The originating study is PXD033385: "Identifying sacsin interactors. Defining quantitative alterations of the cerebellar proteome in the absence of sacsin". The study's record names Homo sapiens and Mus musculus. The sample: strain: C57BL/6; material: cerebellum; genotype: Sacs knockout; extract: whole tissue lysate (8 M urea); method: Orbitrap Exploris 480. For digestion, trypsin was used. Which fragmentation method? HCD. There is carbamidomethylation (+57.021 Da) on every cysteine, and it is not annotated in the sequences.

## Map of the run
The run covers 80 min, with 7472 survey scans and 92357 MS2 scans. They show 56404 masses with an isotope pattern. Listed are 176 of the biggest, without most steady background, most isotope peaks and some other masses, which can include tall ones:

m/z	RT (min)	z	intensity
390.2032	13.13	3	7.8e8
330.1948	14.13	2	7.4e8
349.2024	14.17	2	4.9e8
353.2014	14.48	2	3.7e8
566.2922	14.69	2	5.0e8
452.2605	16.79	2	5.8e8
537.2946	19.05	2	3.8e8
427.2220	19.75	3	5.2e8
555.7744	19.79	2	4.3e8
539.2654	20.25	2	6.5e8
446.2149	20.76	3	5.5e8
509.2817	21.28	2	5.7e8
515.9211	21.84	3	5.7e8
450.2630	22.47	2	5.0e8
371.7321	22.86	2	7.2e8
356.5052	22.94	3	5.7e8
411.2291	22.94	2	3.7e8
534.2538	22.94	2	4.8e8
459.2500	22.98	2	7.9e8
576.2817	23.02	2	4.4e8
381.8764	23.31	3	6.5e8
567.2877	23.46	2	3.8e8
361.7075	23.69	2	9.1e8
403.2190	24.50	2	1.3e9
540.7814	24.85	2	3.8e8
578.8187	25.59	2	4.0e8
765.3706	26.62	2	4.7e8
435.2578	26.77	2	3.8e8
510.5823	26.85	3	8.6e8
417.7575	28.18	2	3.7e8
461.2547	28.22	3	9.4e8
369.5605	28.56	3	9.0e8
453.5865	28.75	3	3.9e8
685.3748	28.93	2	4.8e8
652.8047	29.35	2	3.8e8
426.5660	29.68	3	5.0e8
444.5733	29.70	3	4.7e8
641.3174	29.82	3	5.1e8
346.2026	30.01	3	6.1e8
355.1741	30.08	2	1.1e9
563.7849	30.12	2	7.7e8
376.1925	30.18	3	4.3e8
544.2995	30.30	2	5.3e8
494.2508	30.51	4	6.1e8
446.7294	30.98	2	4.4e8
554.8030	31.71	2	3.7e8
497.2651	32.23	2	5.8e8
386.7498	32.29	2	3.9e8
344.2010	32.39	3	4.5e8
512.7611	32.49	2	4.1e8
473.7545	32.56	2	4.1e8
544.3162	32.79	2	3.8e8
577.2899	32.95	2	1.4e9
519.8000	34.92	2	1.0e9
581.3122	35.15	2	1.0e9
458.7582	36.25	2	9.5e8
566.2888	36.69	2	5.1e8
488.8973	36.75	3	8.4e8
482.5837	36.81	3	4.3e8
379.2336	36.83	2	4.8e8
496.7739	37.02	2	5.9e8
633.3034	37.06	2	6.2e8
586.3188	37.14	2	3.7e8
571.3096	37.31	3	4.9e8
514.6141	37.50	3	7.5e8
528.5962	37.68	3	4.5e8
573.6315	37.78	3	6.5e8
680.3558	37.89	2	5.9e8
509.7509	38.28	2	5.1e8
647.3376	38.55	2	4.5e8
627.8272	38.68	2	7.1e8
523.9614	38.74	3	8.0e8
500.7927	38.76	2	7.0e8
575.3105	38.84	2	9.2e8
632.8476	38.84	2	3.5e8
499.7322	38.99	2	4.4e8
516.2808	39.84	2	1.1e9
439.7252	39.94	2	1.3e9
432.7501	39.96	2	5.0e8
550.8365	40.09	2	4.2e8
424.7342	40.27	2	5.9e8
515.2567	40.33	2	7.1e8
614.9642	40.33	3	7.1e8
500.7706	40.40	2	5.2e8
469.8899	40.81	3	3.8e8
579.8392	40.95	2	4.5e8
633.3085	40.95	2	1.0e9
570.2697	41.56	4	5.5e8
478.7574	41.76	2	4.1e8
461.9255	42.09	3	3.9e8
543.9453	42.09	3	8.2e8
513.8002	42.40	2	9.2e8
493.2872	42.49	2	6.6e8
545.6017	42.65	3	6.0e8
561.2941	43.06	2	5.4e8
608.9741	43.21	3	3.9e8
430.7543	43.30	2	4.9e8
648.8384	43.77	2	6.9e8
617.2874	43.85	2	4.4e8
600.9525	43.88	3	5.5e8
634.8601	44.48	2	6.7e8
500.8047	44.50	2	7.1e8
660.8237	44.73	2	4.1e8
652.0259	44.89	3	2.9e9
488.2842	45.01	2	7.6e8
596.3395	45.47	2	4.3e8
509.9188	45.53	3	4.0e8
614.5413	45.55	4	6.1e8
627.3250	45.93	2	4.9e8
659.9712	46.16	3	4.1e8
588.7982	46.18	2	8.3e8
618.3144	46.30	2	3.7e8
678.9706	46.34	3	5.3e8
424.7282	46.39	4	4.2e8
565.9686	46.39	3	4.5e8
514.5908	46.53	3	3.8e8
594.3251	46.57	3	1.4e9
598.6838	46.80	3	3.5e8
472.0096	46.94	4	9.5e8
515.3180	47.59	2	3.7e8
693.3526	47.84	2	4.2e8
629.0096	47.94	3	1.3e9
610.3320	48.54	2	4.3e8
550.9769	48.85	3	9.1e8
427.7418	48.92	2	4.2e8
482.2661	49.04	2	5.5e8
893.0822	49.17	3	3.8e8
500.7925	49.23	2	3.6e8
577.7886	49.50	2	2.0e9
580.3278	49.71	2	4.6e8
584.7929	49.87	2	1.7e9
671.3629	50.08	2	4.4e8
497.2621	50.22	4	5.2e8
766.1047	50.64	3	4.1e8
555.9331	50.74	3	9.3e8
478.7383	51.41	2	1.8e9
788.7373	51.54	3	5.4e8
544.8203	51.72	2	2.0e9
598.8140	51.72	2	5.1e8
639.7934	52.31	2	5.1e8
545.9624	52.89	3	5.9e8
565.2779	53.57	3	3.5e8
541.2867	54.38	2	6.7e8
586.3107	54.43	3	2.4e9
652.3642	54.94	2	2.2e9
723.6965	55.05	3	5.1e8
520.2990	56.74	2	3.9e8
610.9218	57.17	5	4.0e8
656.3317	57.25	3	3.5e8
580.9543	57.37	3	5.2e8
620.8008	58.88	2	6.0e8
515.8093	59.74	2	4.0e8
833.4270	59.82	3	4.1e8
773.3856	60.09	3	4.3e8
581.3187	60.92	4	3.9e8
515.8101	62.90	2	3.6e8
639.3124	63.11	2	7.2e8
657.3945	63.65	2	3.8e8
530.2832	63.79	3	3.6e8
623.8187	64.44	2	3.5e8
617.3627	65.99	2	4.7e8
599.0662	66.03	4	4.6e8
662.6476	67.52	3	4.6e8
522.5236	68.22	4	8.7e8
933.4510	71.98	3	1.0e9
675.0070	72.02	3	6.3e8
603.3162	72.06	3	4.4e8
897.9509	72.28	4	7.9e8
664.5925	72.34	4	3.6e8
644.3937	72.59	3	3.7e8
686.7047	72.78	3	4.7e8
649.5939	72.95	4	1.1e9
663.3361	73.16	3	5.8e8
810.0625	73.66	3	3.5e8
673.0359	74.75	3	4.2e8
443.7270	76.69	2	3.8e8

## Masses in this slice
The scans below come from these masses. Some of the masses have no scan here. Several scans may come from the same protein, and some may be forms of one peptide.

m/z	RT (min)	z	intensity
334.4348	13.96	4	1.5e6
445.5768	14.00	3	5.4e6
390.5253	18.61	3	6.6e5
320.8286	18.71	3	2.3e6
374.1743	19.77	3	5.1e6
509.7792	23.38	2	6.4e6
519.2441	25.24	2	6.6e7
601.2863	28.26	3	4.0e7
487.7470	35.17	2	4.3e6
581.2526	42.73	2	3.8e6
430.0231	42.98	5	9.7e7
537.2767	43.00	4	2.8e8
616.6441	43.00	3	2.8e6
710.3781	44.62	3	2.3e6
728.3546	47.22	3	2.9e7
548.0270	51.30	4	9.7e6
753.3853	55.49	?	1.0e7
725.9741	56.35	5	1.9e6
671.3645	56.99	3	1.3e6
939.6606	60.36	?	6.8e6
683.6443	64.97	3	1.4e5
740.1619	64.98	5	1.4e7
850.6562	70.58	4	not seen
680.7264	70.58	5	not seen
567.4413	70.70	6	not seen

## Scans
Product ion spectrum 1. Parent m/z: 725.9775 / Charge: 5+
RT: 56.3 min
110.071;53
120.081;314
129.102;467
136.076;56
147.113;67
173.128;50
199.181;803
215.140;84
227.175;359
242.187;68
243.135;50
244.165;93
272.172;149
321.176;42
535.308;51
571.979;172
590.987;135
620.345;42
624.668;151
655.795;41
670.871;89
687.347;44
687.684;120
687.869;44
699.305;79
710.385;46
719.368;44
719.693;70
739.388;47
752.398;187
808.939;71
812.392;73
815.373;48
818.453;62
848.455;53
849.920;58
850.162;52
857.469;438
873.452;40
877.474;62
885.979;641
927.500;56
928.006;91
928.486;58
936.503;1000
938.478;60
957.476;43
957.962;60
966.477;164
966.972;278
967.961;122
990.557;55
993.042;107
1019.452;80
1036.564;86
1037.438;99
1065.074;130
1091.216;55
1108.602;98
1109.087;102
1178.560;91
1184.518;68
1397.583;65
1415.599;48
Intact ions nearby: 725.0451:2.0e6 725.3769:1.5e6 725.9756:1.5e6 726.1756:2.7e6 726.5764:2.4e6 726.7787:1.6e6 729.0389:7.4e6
Possible peptides: {"LLEGEETRFSTFSGSITGPLYTHRQPSVTISSK": "99%"}
Protein: Neurofilament medium polypeptide (Nefm, P08553)
Interpreted peaks:
m/z 110.071: imm. H
m/z 120.081: imm. F
m/z 129.102: y1-H2O
m/z 136.076: imm. Y
m/z 147.113: y1
m/z 199.181: a2
m/z 215.140: int IT
m/z 227.175: b2
m/z 243.135: int LE
m/z 321.176: y3
m/z 535.308: y5
m/z 571.979: y15^3
m/z 590.987: y16^3
m/z 620.345: y11^2
m/z 624.668: y17^3
m/z 670.871: y12^2
m/z 710.385: y20^3
m/z 739.388: y21^3
m/z 752.398: y13^2
m/z 808.939: y14^2
m/z 812.392: b15-H2O^2
m/z 818.453: y8
m/z 848.455: y15-H2O^2
m/z 857.469: y15^2
m/z 877.474: y16-NH3^2
m/z 885.979: y16^2
m/z 927.500: y17-H2O^2
m/z 928.006: y17-H2O^2 isotope
m/z 928.486: b8
m/z 936.503: y17^2
m/z 993.042: y18^2
m/z 1036.564: y19^2
m/z 1065.074: y20^2
m/z 1108.602: y21^2

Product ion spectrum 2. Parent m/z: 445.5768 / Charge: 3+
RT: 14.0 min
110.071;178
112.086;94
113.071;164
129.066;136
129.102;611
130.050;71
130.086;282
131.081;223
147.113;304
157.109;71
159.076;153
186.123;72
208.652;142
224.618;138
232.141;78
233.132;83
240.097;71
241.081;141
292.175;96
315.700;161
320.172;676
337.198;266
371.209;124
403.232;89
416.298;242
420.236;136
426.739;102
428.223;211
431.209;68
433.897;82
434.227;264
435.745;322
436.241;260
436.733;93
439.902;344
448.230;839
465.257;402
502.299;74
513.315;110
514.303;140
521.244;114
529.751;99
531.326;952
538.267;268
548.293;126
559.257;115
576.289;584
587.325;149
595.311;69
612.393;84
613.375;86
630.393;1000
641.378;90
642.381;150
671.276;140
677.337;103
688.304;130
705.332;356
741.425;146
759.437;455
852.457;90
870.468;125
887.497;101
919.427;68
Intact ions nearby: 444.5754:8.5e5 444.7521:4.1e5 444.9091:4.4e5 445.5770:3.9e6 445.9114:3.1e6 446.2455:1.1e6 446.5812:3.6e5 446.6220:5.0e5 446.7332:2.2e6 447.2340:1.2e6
Possible peptides: {"RYQQEVDRIK": "99%"}
Protein: Kinesin heavy chain isoform 5C (Kif5c, P28738) (or a close relative)
Interpreted peaks:
m/z 112.086: imm. R-NH3
m/z 129.102: y1-H2O
m/z 130.086: y1-NH3
m/z 147.113: y1
m/z 208.652: y3^2
m/z 224.618: b3^2
m/z 292.175: a2
m/z 315.700: y5^2
m/z 320.172: b2
m/z 416.298: y3
m/z 420.236: a3
m/z 439.902: precursor-NH3^3
m/z 448.230: b3
m/z 513.315: y4-H2O
m/z 514.303: y4-NH3
m/z 529.751: b8-NH3^2
m/z 531.326: y4
m/z 538.267: b8^2
m/z 548.293: a4
m/z 559.257: b4-NH3
m/z 576.289: b4
m/z 630.393: y5
m/z 677.337: a5
m/z 688.304: b5-NH3
m/z 705.332: b5
m/z 741.425: y6-H2O
m/z 759.437: y6
m/z 870.468: y7-NH3
m/z 887.497: y7
m/z 919.427: b7

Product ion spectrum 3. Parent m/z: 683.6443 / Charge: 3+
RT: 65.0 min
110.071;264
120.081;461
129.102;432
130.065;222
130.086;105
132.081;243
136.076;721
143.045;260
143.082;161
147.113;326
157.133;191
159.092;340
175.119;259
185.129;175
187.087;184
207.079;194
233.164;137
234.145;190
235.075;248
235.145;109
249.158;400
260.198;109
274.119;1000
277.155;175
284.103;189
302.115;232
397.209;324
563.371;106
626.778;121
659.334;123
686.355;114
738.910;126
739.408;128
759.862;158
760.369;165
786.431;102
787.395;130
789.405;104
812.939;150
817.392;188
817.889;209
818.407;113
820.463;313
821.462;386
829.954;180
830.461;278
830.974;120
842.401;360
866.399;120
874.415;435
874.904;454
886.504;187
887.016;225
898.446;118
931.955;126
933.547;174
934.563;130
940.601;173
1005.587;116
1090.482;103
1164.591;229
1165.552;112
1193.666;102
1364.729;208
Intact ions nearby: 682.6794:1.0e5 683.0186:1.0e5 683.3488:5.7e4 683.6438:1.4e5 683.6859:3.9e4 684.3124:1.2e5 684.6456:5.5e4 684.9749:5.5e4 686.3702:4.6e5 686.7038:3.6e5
Possible peptides: {"DWNDM(ox)ERIWQYVYSK": "99%"}
Protein: Alpha-centractin (Actr1a, P61164) (or a close relative)
Interpreted peaks:
m/z 129.102: y1-H2O
m/z 130.086: y1-NH3
m/z 136.076: imm. Y
m/z 147.113: y1
m/z 159.092: imm. W
m/z 234.145: y2
m/z 274.119: a2
m/z 284.103: b2-H2O
m/z 302.115: b2
m/z 397.209: y3
m/z 659.334: y5
m/z 686.355: y10^2
m/z 759.862: y11^2
m/z 760.369: y11^2 isotope
m/z 787.395: y6
m/z 817.392: y12^2
m/z 817.889: y12^2 isotope
m/z 874.415: y13^2

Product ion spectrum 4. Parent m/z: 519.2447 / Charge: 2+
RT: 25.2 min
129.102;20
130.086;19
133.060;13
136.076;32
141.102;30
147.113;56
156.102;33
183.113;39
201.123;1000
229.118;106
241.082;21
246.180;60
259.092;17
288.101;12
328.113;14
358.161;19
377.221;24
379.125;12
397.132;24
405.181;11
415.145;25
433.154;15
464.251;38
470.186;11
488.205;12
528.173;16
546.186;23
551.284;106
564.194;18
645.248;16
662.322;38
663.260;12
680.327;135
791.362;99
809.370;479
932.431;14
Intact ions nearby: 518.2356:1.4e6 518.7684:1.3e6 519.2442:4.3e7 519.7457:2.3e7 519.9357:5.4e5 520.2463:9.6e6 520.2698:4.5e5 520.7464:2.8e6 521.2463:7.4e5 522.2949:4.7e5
Possible peptides: {"DIEESSMVK": "99%"}
Protein: Neurofilament medium polypeptide (Nefm, P08553)
Interpreted peaks:
m/z 129.102: y1-H2O
m/z 130.086: y1-NH3
m/z 147.113: y1
m/z 201.123: a2
m/z 229.118: b2
m/z 241.082: int EE-H2O
m/z 246.180: y2
m/z 259.092: int EE
m/z 358.161: b3
m/z 377.221: y3
m/z 405.181: int SSMV
m/z 433.154: int EESS
m/z 464.251: y4
m/z 551.284: y5
m/z 662.322: y6-H2O
m/z 680.327: y6
m/z 791.362: y7-H2O
m/z 809.370: y7

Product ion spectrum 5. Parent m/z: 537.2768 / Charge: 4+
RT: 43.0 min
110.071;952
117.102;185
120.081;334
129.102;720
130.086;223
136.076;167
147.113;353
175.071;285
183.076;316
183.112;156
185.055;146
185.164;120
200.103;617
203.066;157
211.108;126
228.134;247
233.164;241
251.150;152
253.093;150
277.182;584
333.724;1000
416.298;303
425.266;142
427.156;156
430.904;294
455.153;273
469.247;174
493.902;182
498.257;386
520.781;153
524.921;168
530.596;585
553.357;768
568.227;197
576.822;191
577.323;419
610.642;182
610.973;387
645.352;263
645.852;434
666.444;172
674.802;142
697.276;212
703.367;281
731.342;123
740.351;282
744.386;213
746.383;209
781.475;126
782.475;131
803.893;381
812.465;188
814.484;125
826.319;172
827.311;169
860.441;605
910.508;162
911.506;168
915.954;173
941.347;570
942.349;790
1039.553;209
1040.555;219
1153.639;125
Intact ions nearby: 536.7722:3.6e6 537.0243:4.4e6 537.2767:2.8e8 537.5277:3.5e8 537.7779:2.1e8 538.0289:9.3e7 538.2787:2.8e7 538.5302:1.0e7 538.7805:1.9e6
Possible peptides: {"AQVQLDSDHLEEDIHRLK": "99%"}
Protein: Neurofilament medium polypeptide (Nefm, P08553)
Interpreted peaks:
m/z 110.071: imm. H
m/z 129.102: y1-H2O
m/z 130.086: y1-NH3
m/z 147.113: y1
m/z 175.071: int DS-CO
m/z 183.076: b2-NH3
m/z 185.055: int DS-H2O
m/z 200.103: b2
m/z 203.066: int DS
m/z 228.134: int QV
m/z 251.150: int HL
m/z 253.093: int DH
m/z 277.182: y4^2
m/z 333.724: y5^2
m/z 416.298: y3
m/z 455.153: int DSDH
m/z 553.357: y4
m/z 576.822: y9^2
m/z 645.352: y10^2
m/z 666.444: y5
m/z 674.802: b12-NH3^2
m/z 746.383: y12^2
m/z 781.475: y6
m/z 803.893: y13^2
m/z 860.441: y14^2
m/z 910.508: y7
m/z 911.506: y7 isotope
m/z 915.954: y15-NH3^2
m/z 1039.553: y8
m/z 1040.555: y8 isotope

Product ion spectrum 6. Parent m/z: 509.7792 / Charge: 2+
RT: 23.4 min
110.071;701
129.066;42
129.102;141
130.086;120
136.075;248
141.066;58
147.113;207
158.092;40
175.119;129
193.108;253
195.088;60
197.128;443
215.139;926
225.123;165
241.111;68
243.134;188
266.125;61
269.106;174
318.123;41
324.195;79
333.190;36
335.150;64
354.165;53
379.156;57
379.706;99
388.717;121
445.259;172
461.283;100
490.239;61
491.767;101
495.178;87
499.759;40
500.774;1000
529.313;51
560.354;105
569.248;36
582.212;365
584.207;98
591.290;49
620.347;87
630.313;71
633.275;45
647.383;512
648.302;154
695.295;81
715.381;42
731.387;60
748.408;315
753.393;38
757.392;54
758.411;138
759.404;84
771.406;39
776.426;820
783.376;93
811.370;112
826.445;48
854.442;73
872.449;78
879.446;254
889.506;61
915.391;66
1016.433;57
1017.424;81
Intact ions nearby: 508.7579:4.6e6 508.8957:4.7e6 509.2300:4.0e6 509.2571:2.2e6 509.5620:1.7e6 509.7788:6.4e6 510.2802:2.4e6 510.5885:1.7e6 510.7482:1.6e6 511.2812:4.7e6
Possible peptides: {"ELESVRGTK": "99%"}
Protein: Neurofilament medium polypeptide (Nefm, P08553)
Interpreted peaks:
m/z 129.102: y1-H2O
m/z 130.086: y1-NH3
m/z 147.113: y1
m/z 215.139: a2
m/z 225.123: b2-H2O
m/z 243.134: b2
m/z 324.195: y6^2
m/z 354.165: b3-H2O
m/z 388.717: y7^2
m/z 445.259: y8^2
m/z 461.283: y4
m/z 500.774: precursor-H2O^2
m/z 560.354: y5
m/z 647.383: y6
m/z 753.393: b7-H2O
m/z 758.411: y7-H2O
m/z 759.404: y7-NH3
m/z 771.406: b7
m/z 776.426: y7
m/z 854.442: b8-H2O
m/z 872.449: b8
m/z 889.506: y8

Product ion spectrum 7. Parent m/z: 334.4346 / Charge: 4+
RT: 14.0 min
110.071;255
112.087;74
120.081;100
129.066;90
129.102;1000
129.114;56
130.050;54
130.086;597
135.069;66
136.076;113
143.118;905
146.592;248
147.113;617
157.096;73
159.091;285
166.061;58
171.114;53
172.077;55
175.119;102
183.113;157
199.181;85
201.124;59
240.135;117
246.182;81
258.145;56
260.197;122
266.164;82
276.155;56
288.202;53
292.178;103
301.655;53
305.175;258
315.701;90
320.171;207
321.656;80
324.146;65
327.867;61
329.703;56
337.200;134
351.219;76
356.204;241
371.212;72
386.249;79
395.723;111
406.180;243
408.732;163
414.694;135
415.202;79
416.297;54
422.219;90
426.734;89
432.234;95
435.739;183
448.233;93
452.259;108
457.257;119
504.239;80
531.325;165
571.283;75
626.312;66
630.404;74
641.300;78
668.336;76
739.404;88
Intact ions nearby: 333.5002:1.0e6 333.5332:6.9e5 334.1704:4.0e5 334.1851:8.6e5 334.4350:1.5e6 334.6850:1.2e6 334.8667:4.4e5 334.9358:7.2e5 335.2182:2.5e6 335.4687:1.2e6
Same neutral mass as scan 2, at another charge and at about the same time. Shared peaks include that scan's b2, b3, y1, y3, y4, y5 and y5^2.
Possible peptides: {"RYQQEVDRIK": "99%"}
Protein: Kinesin heavy chain isoform 5C (Kif5c, P28738) (or a close relative)
Interpreted peaks:
m/z 112.087: imm. R-NH3
m/z 129.102: y1-H2O
m/z 129.114: a1
m/z 130.086: y1-NH3
m/z 136.076: imm. Y
m/z 147.113: y1
m/z 260.197: y2
m/z 266.164: y4^2
m/z 292.178: a2
m/z 315.701: y5^2
m/z 320.171: b2
m/z 371.212: y6-H2O^2
m/z 416.297: y3
m/z 435.739: y7-NH3^2
m/z 448.233: b3
m/z 531.325: y4
m/z 630.404: y5

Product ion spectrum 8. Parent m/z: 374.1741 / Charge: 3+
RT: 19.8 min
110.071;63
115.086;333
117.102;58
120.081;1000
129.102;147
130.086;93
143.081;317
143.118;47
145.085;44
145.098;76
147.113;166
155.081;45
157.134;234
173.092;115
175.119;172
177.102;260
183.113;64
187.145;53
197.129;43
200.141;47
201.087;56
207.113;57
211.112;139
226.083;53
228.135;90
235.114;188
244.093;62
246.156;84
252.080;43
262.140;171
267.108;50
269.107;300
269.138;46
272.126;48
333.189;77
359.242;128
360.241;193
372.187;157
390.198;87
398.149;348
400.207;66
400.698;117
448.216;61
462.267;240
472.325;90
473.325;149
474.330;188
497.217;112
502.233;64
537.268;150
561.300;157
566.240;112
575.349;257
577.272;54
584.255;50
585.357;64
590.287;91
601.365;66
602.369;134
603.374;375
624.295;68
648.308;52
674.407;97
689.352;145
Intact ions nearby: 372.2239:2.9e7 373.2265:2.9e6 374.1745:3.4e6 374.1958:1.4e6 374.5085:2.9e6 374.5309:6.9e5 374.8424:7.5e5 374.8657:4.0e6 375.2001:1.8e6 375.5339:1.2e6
Possible peptides: {"MHEVSFQDK": "99%"}
Protein: Kinesin heavy chain isoform 5C (Kif5c, P28738)
Interpreted peaks:
m/z 110.071: imm. H
m/z 120.081: imm. F
m/z 129.102: y1-H2O
m/z 130.086: y1-NH3
m/z 147.113: y1
m/z 262.140: y2
m/z 269.107: b2
m/z 269.138: y4^2
m/z 372.187: y3-H2O
m/z 390.198: y3
m/z 398.149: b3
m/z 497.217: b4
m/z 537.268: y4
m/z 566.240: b5-H2O
m/z 584.255: b5
m/z 624.295: y5

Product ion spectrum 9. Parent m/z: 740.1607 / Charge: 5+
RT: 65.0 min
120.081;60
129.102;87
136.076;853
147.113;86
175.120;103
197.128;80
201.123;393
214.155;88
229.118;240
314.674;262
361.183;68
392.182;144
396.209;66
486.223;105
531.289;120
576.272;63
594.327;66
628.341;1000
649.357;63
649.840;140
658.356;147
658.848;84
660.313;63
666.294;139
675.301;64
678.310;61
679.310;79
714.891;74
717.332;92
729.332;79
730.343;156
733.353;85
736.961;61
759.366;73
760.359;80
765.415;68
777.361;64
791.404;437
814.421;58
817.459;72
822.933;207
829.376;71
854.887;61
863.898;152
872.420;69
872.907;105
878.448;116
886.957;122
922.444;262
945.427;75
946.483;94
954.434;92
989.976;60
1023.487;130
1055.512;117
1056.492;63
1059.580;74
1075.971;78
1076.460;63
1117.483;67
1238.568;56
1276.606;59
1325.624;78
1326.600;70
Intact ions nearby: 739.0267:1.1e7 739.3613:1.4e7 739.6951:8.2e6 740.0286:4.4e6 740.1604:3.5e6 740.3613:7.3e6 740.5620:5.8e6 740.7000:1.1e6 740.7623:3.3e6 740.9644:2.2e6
Possible peptides: {"QLSDIEERHNHDLSSYQDTIQQLENELRGTK": "90%"}
Protein: Neurofilament medium polypeptide (Nefm, P08553)
Interpreted peaks:
m/z 129.102: y1-H2O
m/z 136.076: imm. Y
m/z 147.113: y1
m/z 214.155: a2
m/z 486.223: int LENE
m/z 594.327: y10^2
m/z 649.357: y11-H2O^2
m/z 649.840: y11-NH3^2
m/z 658.356: y11^2
m/z 714.891: y12^2
m/z 729.332: b12-NH3^2
m/z 765.415: y13^2
m/z 814.421: y14-NH3^2
m/z 817.459: y7
m/z 822.933: y14^2
m/z 829.376: b14-NH3^2
m/z 872.420: b15-H2O^2
m/z 872.907: b15-NH3^2
m/z 878.448: y15-NH3^2
m/z 886.957: y15^2
m/z 946.483: y8
m/z 954.434: b8-NH3
m/z 1055.512: y18^2
m/z 1059.580: y9
m/z 1075.971: b18-NH3^2
Another precursor seems to contribute: DLYANTVLSGGTTMYPGIADR (3+, m/z 739.03): y1 175.120, b2 229.118, y3 361.183, b3 392.182, y5 531.289, y6 628.341, b6 678.310, y7 791.404, y8 922.444, y9 1023.487, y13 1325.624

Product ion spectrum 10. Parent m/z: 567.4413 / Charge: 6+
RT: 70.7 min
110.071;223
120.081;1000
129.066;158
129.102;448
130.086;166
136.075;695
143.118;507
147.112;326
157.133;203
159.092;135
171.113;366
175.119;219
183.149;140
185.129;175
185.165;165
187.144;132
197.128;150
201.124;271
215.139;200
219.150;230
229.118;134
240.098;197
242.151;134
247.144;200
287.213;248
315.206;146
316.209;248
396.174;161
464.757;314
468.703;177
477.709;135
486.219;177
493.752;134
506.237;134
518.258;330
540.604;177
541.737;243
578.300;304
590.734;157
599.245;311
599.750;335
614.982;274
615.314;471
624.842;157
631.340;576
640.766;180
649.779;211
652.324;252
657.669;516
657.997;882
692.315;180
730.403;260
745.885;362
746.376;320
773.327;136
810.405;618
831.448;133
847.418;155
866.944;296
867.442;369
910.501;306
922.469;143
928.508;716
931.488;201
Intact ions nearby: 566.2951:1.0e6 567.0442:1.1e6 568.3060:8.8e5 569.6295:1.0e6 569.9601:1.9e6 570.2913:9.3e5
Possible peptides: {"HNHDLSSYQDTIQQLENELRGTKWEMAR": "90%"}
Protein: Neurofilament medium polypeptide (Nefm, P08553)
Interpreted peaks:
m/z 110.071: imm. H
m/z 136.075: imm. Y
m/z 159.092: imm. W
m/z 175.119: y1
m/z 396.174: b7^2
m/z 468.703: b8-H2O^2
m/z 477.709: b8^2
m/z 486.219: int LENE
m/z 506.237: y4
m/z 540.604: y13^3
m/z 541.737: b9^2
m/z 578.300: y14^3
m/z 590.734: b10-NH3^2
m/z 599.245: b10^2
m/z 599.750: b10^2 isotope
m/z 640.766: b11-H2O^2
m/z 649.779: b11^2
m/z 692.315: y5
m/z 745.885: y12^2
m/z 773.327: b7-H2O
m/z 810.405: y13^2
m/z 866.944: y14^2
m/z 867.442: y14^2 isotope
m/z 922.469: y15-NH3^2

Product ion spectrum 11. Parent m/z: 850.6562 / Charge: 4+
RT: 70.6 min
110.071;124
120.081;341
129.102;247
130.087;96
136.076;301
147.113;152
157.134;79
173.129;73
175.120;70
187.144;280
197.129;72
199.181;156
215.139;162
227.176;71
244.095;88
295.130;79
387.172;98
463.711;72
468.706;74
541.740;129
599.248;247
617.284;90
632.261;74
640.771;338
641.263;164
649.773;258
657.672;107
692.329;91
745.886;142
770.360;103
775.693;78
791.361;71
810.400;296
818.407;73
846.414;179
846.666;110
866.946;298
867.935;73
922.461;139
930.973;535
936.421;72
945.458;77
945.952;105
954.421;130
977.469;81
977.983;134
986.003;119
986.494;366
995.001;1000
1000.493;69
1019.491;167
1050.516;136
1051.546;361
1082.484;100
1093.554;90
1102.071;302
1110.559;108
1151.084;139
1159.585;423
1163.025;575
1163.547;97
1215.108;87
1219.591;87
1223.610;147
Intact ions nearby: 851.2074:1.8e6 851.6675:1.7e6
Same neutral mass as scan 10, at another charge and at about the same time. Shared peaks include scan 10's b9^2, b10^2, b11^2, y1, y5, y12^2, y13^2 and y14^2.
Possible peptides: {"HNHDLSSYQDTIQQLENELRGTKWEMAR": "90%"}
Protein: Neurofilament medium polypeptide (Nefm, P08553)
Interpreted peaks:
m/z 110.071: imm. H
m/z 136.076: imm. Y
m/z 175.120: y1
m/z 187.144: int TI-CO
m/z 197.129: int TI-H2O
m/z 215.139: int TI
m/z 244.095: int QD
m/z 387.172: b7-H2O^2
m/z 468.706: b8-H2O^2
m/z 541.740: b9^2
m/z 599.248: b10^2
m/z 617.284: b5
m/z 640.771: b11-H2O^2
m/z 641.263: b11-NH3^2
m/z 649.773: b11^2
m/z 692.329: y5
m/z 745.886: y12^2
m/z 770.360: b13^2
m/z 810.400: y13^2
m/z 846.414: precursor-NH3^4
m/z 846.666: precursor-NH3^4 isotope
m/z 866.946: y14^2
m/z 922.461: y15-NH3^2
m/z 930.973: y15^2
m/z 954.421: b8
m/z 986.003: y16-H2O^2
m/z 986.494: y16-NH3^2
m/z 995.001: y16^2
m/z 1051.546: y17^2
m/z 1082.484: b9
m/z 1093.554: y18-NH3^2
m/z 1102.071: y18^2
m/z 1151.084: y19-NH3^2
m/z 1159.585: y19^2
m/z 1215.108: y20-NH3^2
m/z 1223.610: y20^2

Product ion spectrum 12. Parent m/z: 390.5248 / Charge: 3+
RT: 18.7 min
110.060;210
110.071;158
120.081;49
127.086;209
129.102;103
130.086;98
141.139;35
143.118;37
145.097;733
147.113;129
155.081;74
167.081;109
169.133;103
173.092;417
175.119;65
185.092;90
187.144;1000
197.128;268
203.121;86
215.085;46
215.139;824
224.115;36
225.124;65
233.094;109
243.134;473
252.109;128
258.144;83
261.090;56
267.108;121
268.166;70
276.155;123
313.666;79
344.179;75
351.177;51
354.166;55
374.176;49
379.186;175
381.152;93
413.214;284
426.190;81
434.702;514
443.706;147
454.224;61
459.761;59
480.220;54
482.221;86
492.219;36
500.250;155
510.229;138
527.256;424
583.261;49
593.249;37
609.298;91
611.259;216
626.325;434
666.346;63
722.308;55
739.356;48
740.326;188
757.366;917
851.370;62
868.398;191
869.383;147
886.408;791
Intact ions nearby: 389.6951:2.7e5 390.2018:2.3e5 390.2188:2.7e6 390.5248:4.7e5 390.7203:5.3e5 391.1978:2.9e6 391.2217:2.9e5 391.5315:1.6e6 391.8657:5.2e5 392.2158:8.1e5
Possible peptides: {"ATLE(-h2o)M(ox)VNHEK": "80%", "AT(-h2o)LEM(ox)VNHEK": "5%", "other": "15%"}
Protein: Neurofilament medium polypeptide (Nefm, P08553)
Interpreted peaks under the best match:
m/z 110.071: imm. H
m/z 129.102: y1-H2O
m/z 130.086: y1-NH3
m/z 145.097: a2
m/z 147.113: y1
m/z 155.081: b2-H2O
m/z 173.092: b2
m/z 258.144: y2-H2O
m/z 268.166: b3-H2O
m/z 276.155: y2
m/z 313.666: y5^2
m/z 351.177: int VNH
m/z 381.152: int NHE
m/z 413.214: y3
m/z 480.220: int VNHE
m/z 510.229: y4-NH3
m/z 527.256: y4
m/z 609.298: y5-NH3
m/z 626.325: y5
m/z 740.326: b7-NH3

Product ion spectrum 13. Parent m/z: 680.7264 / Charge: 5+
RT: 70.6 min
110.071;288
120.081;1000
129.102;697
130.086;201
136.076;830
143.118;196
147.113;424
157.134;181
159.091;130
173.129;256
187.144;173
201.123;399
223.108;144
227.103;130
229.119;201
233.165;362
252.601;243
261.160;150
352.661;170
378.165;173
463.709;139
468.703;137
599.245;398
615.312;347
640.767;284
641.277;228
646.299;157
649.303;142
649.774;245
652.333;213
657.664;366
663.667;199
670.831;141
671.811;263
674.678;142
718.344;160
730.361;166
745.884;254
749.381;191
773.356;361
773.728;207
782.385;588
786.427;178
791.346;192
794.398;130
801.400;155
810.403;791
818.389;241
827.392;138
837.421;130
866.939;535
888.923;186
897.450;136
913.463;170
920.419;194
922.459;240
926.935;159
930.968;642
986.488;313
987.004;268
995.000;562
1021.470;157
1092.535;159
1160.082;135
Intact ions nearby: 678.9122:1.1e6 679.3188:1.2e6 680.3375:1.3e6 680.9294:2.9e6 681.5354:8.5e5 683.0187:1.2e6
Same neutral mass as scan 11, at another charge and at about the same time. Shared peaks include that scan's b10^2, b11^2, y12^2, y13^2, y14^2, y15^2 and y16^2.
Possible peptides: {"HNHDLSSYQDTIQQLENELRGTKWEMAR": "90%"}
Protein: Neurofilament medium polypeptide (Nefm, P08553)
Interpreted peaks:
m/z 110.071: imm. H
m/z 136.076: imm. Y
m/z 159.091: imm. W
m/z 252.601: b4^2
m/z 352.661: b6^2
m/z 468.703: b8-H2O^2
m/z 599.245: b10^2
m/z 640.767: b11-H2O^2
m/z 649.774: b11^2
m/z 663.667: y16^3
m/z 745.884: y12^2
m/z 791.346: b7
m/z 801.400: y13-H2O^2
m/z 810.403: y13^2
m/z 866.939: y14^2
m/z 922.459: y15-NH3^2
m/z 930.968: y15^2
m/z 986.488: y16-NH3^2
m/z 995.000: y16^2

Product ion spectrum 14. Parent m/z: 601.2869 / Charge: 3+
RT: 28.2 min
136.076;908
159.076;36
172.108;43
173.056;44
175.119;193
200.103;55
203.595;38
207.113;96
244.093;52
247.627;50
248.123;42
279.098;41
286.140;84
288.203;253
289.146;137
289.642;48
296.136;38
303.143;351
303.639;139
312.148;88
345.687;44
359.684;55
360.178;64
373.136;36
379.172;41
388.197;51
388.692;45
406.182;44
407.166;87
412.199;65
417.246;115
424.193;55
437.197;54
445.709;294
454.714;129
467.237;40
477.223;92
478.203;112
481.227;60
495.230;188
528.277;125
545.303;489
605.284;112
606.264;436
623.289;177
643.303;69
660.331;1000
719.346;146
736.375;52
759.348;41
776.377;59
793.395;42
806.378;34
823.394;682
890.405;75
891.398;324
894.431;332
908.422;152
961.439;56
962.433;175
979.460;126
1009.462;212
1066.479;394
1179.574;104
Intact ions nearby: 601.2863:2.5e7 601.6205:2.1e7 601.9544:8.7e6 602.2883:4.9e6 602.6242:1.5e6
Possible peptides: {"QASHAQLGDAYDQEIR": "99%"}
Protein: Neurofilament medium polypeptide (Nefm, P08553)
Interpreted peaks:
m/z 136.076: imm. Y
m/z 159.076: int AS
m/z 172.108: a2
m/z 173.056: int GD
m/z 175.119: y1
m/z 200.103: b2
m/z 203.595: b4-H2O^2
m/z 244.093: int DQ
m/z 279.098: int YD
m/z 286.140: int LGD
m/z 288.203: y2
m/z 296.136: int ASH
m/z 303.143: b6-H2O^2
m/z 312.148: b6^2
m/z 359.684: b7-H2O^2
m/z 360.178: b7-NH3^2
m/z 373.136: int DQE
m/z 388.197: b8-H2O^2
m/z 388.692: b8-NH3^2
m/z 406.182: b4-H2O
m/z 407.166: b4-NH3
m/z 412.199: y6^2
m/z 417.246: y3
m/z 424.193: b4
m/z 445.709: b9-H2O^2
m/z 454.714: b9^2
m/z 467.237: a5
m/z 477.223: b5-H2O
m/z 478.203: b5-NH3
m/z 481.227: b10-H2O^2
m/z 495.230: b5
m/z 528.277: y4-NH3
m/z 545.303: y4
m/z 605.284: b6-H2O
m/z 606.264: b6-NH3
m/z 623.289: b6
m/z 643.303: y5-NH3
m/z 660.331: y5
m/z 719.346: b7-NH3
m/z 736.375: b7
m/z 793.395: b8
m/z 823.394: y6
m/z 890.405: b9-H2O
m/z 891.398: b9-NH3
m/z 894.431: y7
m/z 908.422: b9
m/z 961.439: b10-H2O
m/z 962.433: b10-NH3
m/z 979.460: b10
m/z 1009.462: y8
m/z 1066.479: y9
m/z 1179.574: y10

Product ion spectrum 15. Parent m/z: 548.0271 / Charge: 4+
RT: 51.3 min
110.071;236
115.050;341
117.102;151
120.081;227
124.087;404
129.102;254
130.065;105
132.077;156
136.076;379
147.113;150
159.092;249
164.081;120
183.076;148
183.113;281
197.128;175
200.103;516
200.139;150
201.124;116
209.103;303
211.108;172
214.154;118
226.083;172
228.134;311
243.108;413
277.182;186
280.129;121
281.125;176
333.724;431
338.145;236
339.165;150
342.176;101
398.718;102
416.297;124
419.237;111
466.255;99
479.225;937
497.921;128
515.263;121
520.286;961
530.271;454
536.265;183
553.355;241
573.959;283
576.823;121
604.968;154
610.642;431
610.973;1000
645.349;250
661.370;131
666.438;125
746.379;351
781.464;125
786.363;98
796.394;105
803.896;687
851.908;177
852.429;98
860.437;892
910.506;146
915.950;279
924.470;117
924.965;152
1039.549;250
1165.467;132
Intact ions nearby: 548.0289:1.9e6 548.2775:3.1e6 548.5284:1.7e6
Possible peptides: {"(carb)-AQVQLDSDHLEEDIHRLK": "45%", "other": "55%"}
Protein: Neurofilament medium polypeptide (Nefm, P08553), if the peptide is right
Interpreted peaks:
m/z 110.071: imm. H
m/z 115.050: b1
m/z 129.102: y1-H2O
m/z 147.113: y1
m/z 200.139: y3-NH3^2
m/z 226.083: b2-NH3
m/z 228.134: int QV
m/z 243.108: b2
m/z 277.182: y4^2
m/z 333.724: y5^2
m/z 342.176: b3
m/z 416.297: y3
m/z 497.921: y12^3
m/z 520.286: y8^2
m/z 536.265: y13^3
m/z 553.355: y4
m/z 573.959: y14^3
m/z 576.823: y9^2
m/z 645.349: y10^2
m/z 666.438: y5
m/z 746.379: y12^2
m/z 781.464: y6
m/z 803.896: y13^2
m/z 860.437: y14^2
m/z 910.506: y7
m/z 915.950: y15-NH3^2
m/z 924.470: y15^2
m/z 924.965: y15^2 isotope
m/z 1039.549: y8

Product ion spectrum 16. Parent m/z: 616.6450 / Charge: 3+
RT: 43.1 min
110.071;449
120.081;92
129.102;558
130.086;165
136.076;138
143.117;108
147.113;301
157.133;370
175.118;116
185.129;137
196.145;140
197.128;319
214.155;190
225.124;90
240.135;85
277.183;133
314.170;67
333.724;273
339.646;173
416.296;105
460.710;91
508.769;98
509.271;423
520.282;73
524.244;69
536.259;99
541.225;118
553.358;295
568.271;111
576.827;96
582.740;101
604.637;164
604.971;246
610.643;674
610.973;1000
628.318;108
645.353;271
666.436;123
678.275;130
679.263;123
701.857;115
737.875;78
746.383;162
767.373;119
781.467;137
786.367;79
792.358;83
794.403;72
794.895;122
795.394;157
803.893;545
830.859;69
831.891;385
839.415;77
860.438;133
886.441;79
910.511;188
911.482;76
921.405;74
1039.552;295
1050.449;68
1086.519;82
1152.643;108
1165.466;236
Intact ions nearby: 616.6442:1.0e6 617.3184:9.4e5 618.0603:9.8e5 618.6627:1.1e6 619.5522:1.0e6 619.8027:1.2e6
Against scan 5, this peptide measures about 298.16 Da lighter. The two peak together, so the shorter may have broken off the longer in the ion source. Recurring here: that scan's y6, y7, y8, y9^2, y10^2, y12^2, y13^2 and y14^2.
Possible peptides: {"QLDSDHLEEDIHRLK": "99%"}
Protein: Neurofilament medium polypeptide (Nefm, P08553)
Interpreted peaks:
m/z 110.071: imm. H
m/z 129.102: y1-H2O
m/z 130.086: y1-NH3
m/z 147.113: y1
m/z 214.155: a2
m/z 225.124: b2-NH3
m/z 277.183: y4^2
m/z 333.724: y5^2
m/z 339.646: b6-H2O^2
m/z 416.296: y3
m/z 460.710: b8-H2O^2
m/z 520.282: y8^2
m/z 541.225: b5-H2O
m/z 553.358: y4
m/z 576.827: y9^2
m/z 582.740: b10-H2O^2
m/z 610.643: precursor-H2O^3
m/z 610.973: precursor-NH3^3
m/z 645.353: y10^2
m/z 666.436: y5
m/z 679.263: b6-NH3
m/z 737.875: y12-NH3^2
m/z 746.383: y12^2
m/z 781.467: y6
m/z 786.367: b13-NH3^2
m/z 792.358: b7-NH3
m/z 794.895: y13-H2O^2
m/z 795.394: y13-H2O^2 isotope
m/z 803.893: y13^2
m/z 860.438: y14^2
m/z 910.511: y7
m/z 921.405: b8-NH3
m/z 1039.552: y8
m/z 1050.449: b9-NH3
m/z 1152.643: y9
m/z 1165.466: b10-NH3

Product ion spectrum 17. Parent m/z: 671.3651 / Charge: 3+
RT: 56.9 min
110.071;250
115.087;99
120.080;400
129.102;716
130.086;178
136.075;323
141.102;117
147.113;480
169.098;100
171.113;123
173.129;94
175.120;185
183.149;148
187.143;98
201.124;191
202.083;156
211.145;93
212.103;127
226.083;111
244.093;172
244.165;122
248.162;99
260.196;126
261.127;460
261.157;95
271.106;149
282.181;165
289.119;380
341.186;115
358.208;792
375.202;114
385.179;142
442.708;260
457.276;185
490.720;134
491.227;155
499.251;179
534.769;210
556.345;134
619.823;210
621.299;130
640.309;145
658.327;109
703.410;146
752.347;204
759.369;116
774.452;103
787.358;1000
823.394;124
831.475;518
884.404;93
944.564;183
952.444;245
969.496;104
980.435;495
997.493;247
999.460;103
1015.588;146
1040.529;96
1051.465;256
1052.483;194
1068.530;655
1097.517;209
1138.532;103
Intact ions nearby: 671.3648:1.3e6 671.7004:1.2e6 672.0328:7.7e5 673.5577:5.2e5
Possible peptides: {"RSPESTEPLALGAFVVPNK": "99%"}
Protein: Nuclease EXOG, mitochondrial (Exog, Q8C163)
Interpreted peaks:
m/z 120.080: imm. F
m/z 129.102: y1-H2O
m/z 130.086: y1-NH3
m/z 147.113: y1
m/z 171.113: int LG
m/z 183.149: int PL-CO
m/z 211.145: int PL
m/z 212.103: int PN
m/z 261.157: y2
m/z 282.181: int PLA
m/z 341.186: y3-NH3
m/z 358.208: y3
m/z 375.202: int GAFV
m/z 385.179: b7-H2O^2
m/z 442.708: b8^2
m/z 457.276: y4
m/z 499.251: b9^2
m/z 534.769: b10^2
m/z 556.345: y5
m/z 619.823: b12^2
m/z 640.309: b6-H2O
m/z 703.410: y6
m/z 774.452: y7
m/z 787.358: b7
m/z 831.475: y8
m/z 884.404: b8
m/z 944.564: y9
m/z 969.496: a9
m/z 997.493: b9
m/z 1015.588: y10
m/z 1040.529: a10
m/z 1068.530: b10

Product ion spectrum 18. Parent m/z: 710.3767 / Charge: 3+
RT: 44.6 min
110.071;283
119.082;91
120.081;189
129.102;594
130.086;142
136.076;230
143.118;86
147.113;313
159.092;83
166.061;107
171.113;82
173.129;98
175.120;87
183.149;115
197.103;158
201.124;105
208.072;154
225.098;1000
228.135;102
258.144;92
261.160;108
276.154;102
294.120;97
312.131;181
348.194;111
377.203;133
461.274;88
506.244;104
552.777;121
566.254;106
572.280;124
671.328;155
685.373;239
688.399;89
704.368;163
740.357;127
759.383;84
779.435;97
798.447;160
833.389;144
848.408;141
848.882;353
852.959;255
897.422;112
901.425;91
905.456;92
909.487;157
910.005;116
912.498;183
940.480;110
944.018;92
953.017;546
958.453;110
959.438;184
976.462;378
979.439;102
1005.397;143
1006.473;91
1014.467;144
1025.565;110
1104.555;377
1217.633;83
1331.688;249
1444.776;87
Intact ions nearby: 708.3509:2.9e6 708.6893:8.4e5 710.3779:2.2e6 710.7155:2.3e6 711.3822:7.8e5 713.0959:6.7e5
Possible peptides: {"SHSIFLINIKQENVETEK": "99%"}
Protein: Kinesin heavy chain isoform 5C (Kif5c, P28738)
Interpreted peaks:
m/z 110.071: imm. H
m/z 120.081: imm. F
m/z 129.102: y1-H2O
m/z 130.086: y1-NH3
m/z 147.113: y1
m/z 173.129: int SI-CO
m/z 197.103: a2
m/z 201.124: int SI
m/z 225.098: b2
m/z 228.135: int IN
m/z 258.144: y2-H2O
m/z 261.160: int IF
m/z 276.154: y2
m/z 294.120: b3-H2O
m/z 312.131: b3
m/z 348.194: int SIF
m/z 377.203: y3
m/z 461.274: int SIFL
m/z 506.244: y4
m/z 552.777: y9^2
m/z 572.280: b5
m/z 685.373: b6
m/z 704.368: precursor-H2O^3
m/z 779.435: y13^2
m/z 798.447: b7
m/z 848.408: y7
m/z 852.959: y14^2
m/z 909.487: y15^2
m/z 912.498: b8
m/z 944.018: y16-H2O^2
m/z 953.017: y16^2
m/z 958.453: y8-H2O
m/z 959.438: y8-NH3
m/z 976.462: y8
m/z 1025.565: b9
m/z 1104.555: y9
m/z 1217.633: y10
m/z 1331.688: y11
m/z 1444.776: y12

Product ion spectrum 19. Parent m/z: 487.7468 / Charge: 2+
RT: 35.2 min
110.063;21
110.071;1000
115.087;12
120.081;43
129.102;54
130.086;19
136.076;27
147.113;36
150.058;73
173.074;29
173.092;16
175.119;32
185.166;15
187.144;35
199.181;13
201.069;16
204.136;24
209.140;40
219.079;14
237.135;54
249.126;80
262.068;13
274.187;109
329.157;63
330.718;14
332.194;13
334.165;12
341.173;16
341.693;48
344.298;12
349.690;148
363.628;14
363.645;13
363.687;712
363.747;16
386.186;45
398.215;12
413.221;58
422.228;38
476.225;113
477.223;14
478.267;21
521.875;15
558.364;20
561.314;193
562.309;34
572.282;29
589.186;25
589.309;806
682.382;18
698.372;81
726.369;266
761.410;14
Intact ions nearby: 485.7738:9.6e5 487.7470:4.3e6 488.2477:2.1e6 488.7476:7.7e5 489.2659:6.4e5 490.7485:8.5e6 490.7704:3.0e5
Possible peptides: {"RGDFIHVM": "95%"}
Protein: Growth factor receptor-bound protein 2 (Grb2, Q60631)
Interpreted peaks:
m/z 110.071: imm. H
m/z 120.081: imm. F
m/z 150.058: y1
m/z 209.140: int HV-CO
m/z 237.135: int HV
m/z 249.126: y2
m/z 329.157: b3
m/z 363.687: b6^2
m/z 386.186: y3
m/z 413.221: b7^2
m/z 476.225: b4
m/z 561.314: a5
m/z 572.282: b5-NH3
m/z 589.309: b5
m/z 698.372: a6
m/z 726.369: b6

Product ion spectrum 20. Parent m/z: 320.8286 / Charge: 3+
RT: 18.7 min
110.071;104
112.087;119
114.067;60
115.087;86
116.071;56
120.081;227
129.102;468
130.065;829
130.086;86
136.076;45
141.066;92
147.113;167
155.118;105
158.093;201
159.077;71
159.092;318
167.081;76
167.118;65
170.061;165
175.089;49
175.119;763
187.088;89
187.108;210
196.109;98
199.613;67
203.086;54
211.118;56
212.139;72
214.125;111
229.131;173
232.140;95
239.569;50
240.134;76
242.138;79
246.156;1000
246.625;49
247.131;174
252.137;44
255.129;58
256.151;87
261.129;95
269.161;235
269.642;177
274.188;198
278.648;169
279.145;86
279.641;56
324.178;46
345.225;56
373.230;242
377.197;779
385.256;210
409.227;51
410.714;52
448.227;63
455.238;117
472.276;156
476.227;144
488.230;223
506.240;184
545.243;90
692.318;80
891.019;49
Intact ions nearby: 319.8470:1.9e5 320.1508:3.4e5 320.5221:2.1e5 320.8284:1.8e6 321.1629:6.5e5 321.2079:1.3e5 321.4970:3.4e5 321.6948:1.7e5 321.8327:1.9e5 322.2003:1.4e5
Compared with scan 10, the neutral mass is about 2439.14 Da lighter. The peaks in common include that scan's y1, y4 and y5.
Possible peptides: {"GT(-h2o)KWEMAR": "85%", "other": "15%"}
Protein: Neurofilament medium polypeptide (Nefm, P08553)
Interpreted peaks:
m/z 112.087: imm. R-NH3
m/z 141.066: b2
m/z 158.093: y1-NH3
m/z 159.092: imm. W
m/z 175.089: int MA-CO
m/z 175.119: y1
m/z 203.086: int MA
m/z 212.139: int T(-h2o)K
m/z 229.131: y2-NH3
m/z 246.156: y2
m/z 252.137: b3-NH3
m/z 269.161: b3
m/z 377.197: y3
m/z 410.714: y6^2
m/z 455.238: b4
m/z 488.230: y4-H2O
m/z 506.240: y4
m/z 692.318: y5

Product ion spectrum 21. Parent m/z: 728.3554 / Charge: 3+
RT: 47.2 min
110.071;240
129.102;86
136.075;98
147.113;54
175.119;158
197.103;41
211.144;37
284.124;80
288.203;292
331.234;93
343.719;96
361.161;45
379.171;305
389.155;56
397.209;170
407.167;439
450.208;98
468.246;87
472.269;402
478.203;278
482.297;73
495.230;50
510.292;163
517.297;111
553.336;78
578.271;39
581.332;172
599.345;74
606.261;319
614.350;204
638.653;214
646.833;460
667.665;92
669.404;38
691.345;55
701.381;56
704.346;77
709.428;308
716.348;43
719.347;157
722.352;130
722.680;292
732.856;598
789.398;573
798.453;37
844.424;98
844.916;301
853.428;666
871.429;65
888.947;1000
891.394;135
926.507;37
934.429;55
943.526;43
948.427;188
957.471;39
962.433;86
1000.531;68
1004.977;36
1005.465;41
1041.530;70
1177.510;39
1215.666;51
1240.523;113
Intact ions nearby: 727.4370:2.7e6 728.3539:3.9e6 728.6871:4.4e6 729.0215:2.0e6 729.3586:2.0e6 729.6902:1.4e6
Possible peptides: {"(pyro)-QASHAQLGDAYDQEIRELR": "99%"}
Protein: Neurofilament medium polypeptide (Nefm, P08553)
Interpreted peaks:
m/z 110.071: imm. H
m/z 136.075: imm. Y
m/z 175.119: y1
m/z 288.203: y2
m/z 343.719: y5^2
m/z 379.171: a4
m/z 389.155: b4-H2O
m/z 407.167: b4
m/z 450.208: a5
m/z 472.269: y7^2
m/z 478.203: b5
m/z 578.271: a6
m/z 606.261: b6
m/z 638.653: y16^3
m/z 646.833: y10^2
m/z 667.665: y17^3
m/z 669.404: y5-NH3
m/z 691.345: y18^3
m/z 704.346: y11^2
m/z 719.347: b7
m/z 722.352: precursor-H2O^3
m/z 722.680: precursor-NH3^3
m/z 732.856: y12^2
m/z 789.398: y13^2
m/z 798.453: y6-NH3
m/z 844.424: y14-H2O^2
m/z 844.916: y14-NH3^2
m/z 853.428: y14^2
m/z 888.947: y15^2
m/z 891.394: b9
m/z 926.507: y7-NH3
m/z 943.526: y7
m/z 948.427: b17^2
m/z 957.471: y16^2
m/z 962.433: b10
m/z 1004.977: b18^2
m/z 1041.530: y8-NH3
m/z 1240.523: b12

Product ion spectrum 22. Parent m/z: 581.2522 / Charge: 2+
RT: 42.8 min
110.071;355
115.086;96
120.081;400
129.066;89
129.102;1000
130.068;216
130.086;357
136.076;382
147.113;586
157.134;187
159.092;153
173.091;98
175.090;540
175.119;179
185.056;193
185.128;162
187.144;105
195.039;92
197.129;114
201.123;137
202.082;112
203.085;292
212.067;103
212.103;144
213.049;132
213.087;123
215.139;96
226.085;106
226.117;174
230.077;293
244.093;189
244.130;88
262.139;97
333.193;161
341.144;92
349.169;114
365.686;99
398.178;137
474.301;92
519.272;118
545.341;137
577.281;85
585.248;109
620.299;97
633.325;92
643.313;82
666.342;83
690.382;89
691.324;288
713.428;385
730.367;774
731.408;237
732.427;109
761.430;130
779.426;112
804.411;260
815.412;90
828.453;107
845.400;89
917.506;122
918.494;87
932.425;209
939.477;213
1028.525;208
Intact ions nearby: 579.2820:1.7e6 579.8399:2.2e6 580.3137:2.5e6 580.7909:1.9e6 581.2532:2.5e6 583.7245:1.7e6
Possible peptides: {"DNSDPNWWK": "99%"}
Protein: Growth factor receptor-bound protein 2 (Grb2, Q60631)
Interpreted peaks:
m/z 129.102: y1-H2O
m/z 130.086: y1-NH3
m/z 147.113: y1
m/z 159.092: imm. W
m/z 202.082: a2
m/z 212.067: b2-H2O
m/z 213.049: b2-NH3
m/z 230.077: b2
m/z 333.193: y2
m/z 365.686: y5^2
m/z 519.272: y3
m/z 730.367: y5
m/z 845.400: y6
m/z 932.425: y7

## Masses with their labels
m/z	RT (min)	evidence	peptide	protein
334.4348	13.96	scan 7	RYQQEVDRIK	Kif5c (or a close relative)
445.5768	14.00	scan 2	RYQQEVDRIK	Kif5c (or a close relative)
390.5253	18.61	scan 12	ATLE(-h2o)M(ox)VNHEK (site uncertain)	Nefm
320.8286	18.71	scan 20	GT(-h2o)KWEMAR	Nefm
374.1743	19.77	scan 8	MHEVSFQDK	Kif5c
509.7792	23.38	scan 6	ELESVRGTK	Nefm
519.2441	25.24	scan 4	DIEESSMVK	Nefm
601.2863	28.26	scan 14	QASHAQLGDAYDQEIR	Nefm
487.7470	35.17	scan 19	RGDFIHVM	Grb2
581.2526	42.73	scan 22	DNSDPNWWK	Grb2
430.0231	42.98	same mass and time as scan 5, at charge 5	AQVQLDSDHLEEDIHRLK	Nefm
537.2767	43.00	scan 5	AQVQLDSDHLEEDIHRLK	Nefm
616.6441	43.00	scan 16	QLDSDHLEEDIHRLK	Nefm
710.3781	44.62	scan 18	SHSIFLINIKQENVETEK	Kif5c
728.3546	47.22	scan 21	(pyro)-QASHAQLGDAYDQEIRELR	Nefm
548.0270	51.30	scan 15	(carb)-AQVQLDSDHLEEDIHRLK (only a guess)	Nefm, if the peptide is right
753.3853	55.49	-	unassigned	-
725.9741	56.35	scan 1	LLEGEETRFSTFSGSITGPLYTHRQPSVTISSK	Nefm
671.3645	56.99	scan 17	RSPESTEPLALGAFVVPNK	Exog
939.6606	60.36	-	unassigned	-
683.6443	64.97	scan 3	DWNDM(ox)ERIWQYVYSK	Actr1a (or a close relative)
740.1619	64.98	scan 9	QLSDIEERHNHDLSSYQDTIQQLENELRGTK	Nefm
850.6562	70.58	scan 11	HNHDLSSYQDTIQQLENELRGTKWEMAR	Nefm
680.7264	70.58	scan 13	HNHDLSSYQDTIQQLENELRGTKWEMAR	Nefm
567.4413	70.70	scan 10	HNHDLSSYQDTIQQLENELRGTKWEMAR	Nefm

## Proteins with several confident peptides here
- Scans 1, 4, 5, 6, 9, 10, 11, 12, 13, 14, 16, 20 and 21: 11 peptides of Neurofilament medium polypeptide (Nefm, P08553). These scans cover residues 138-184, 207-215, 328-336, 342-377 and 402-434 of its 848 residues. Scan 15 may belong here too.
- Scans 2, 7, 8 and 18: 3 peptides of Kinesin heavy chain isoform 5C (Kif5c, P28738). These scans cover residues 205-222, 676-684 and 895-904 of its 956 residues. 1 of the peptides could also come from a close relative.
- Scans 19 and 22: 2 peptides of Growth factor receptor-bound protein 2 (Grb2, Q60631). These scans cover residues 179-195 of its 217 residues.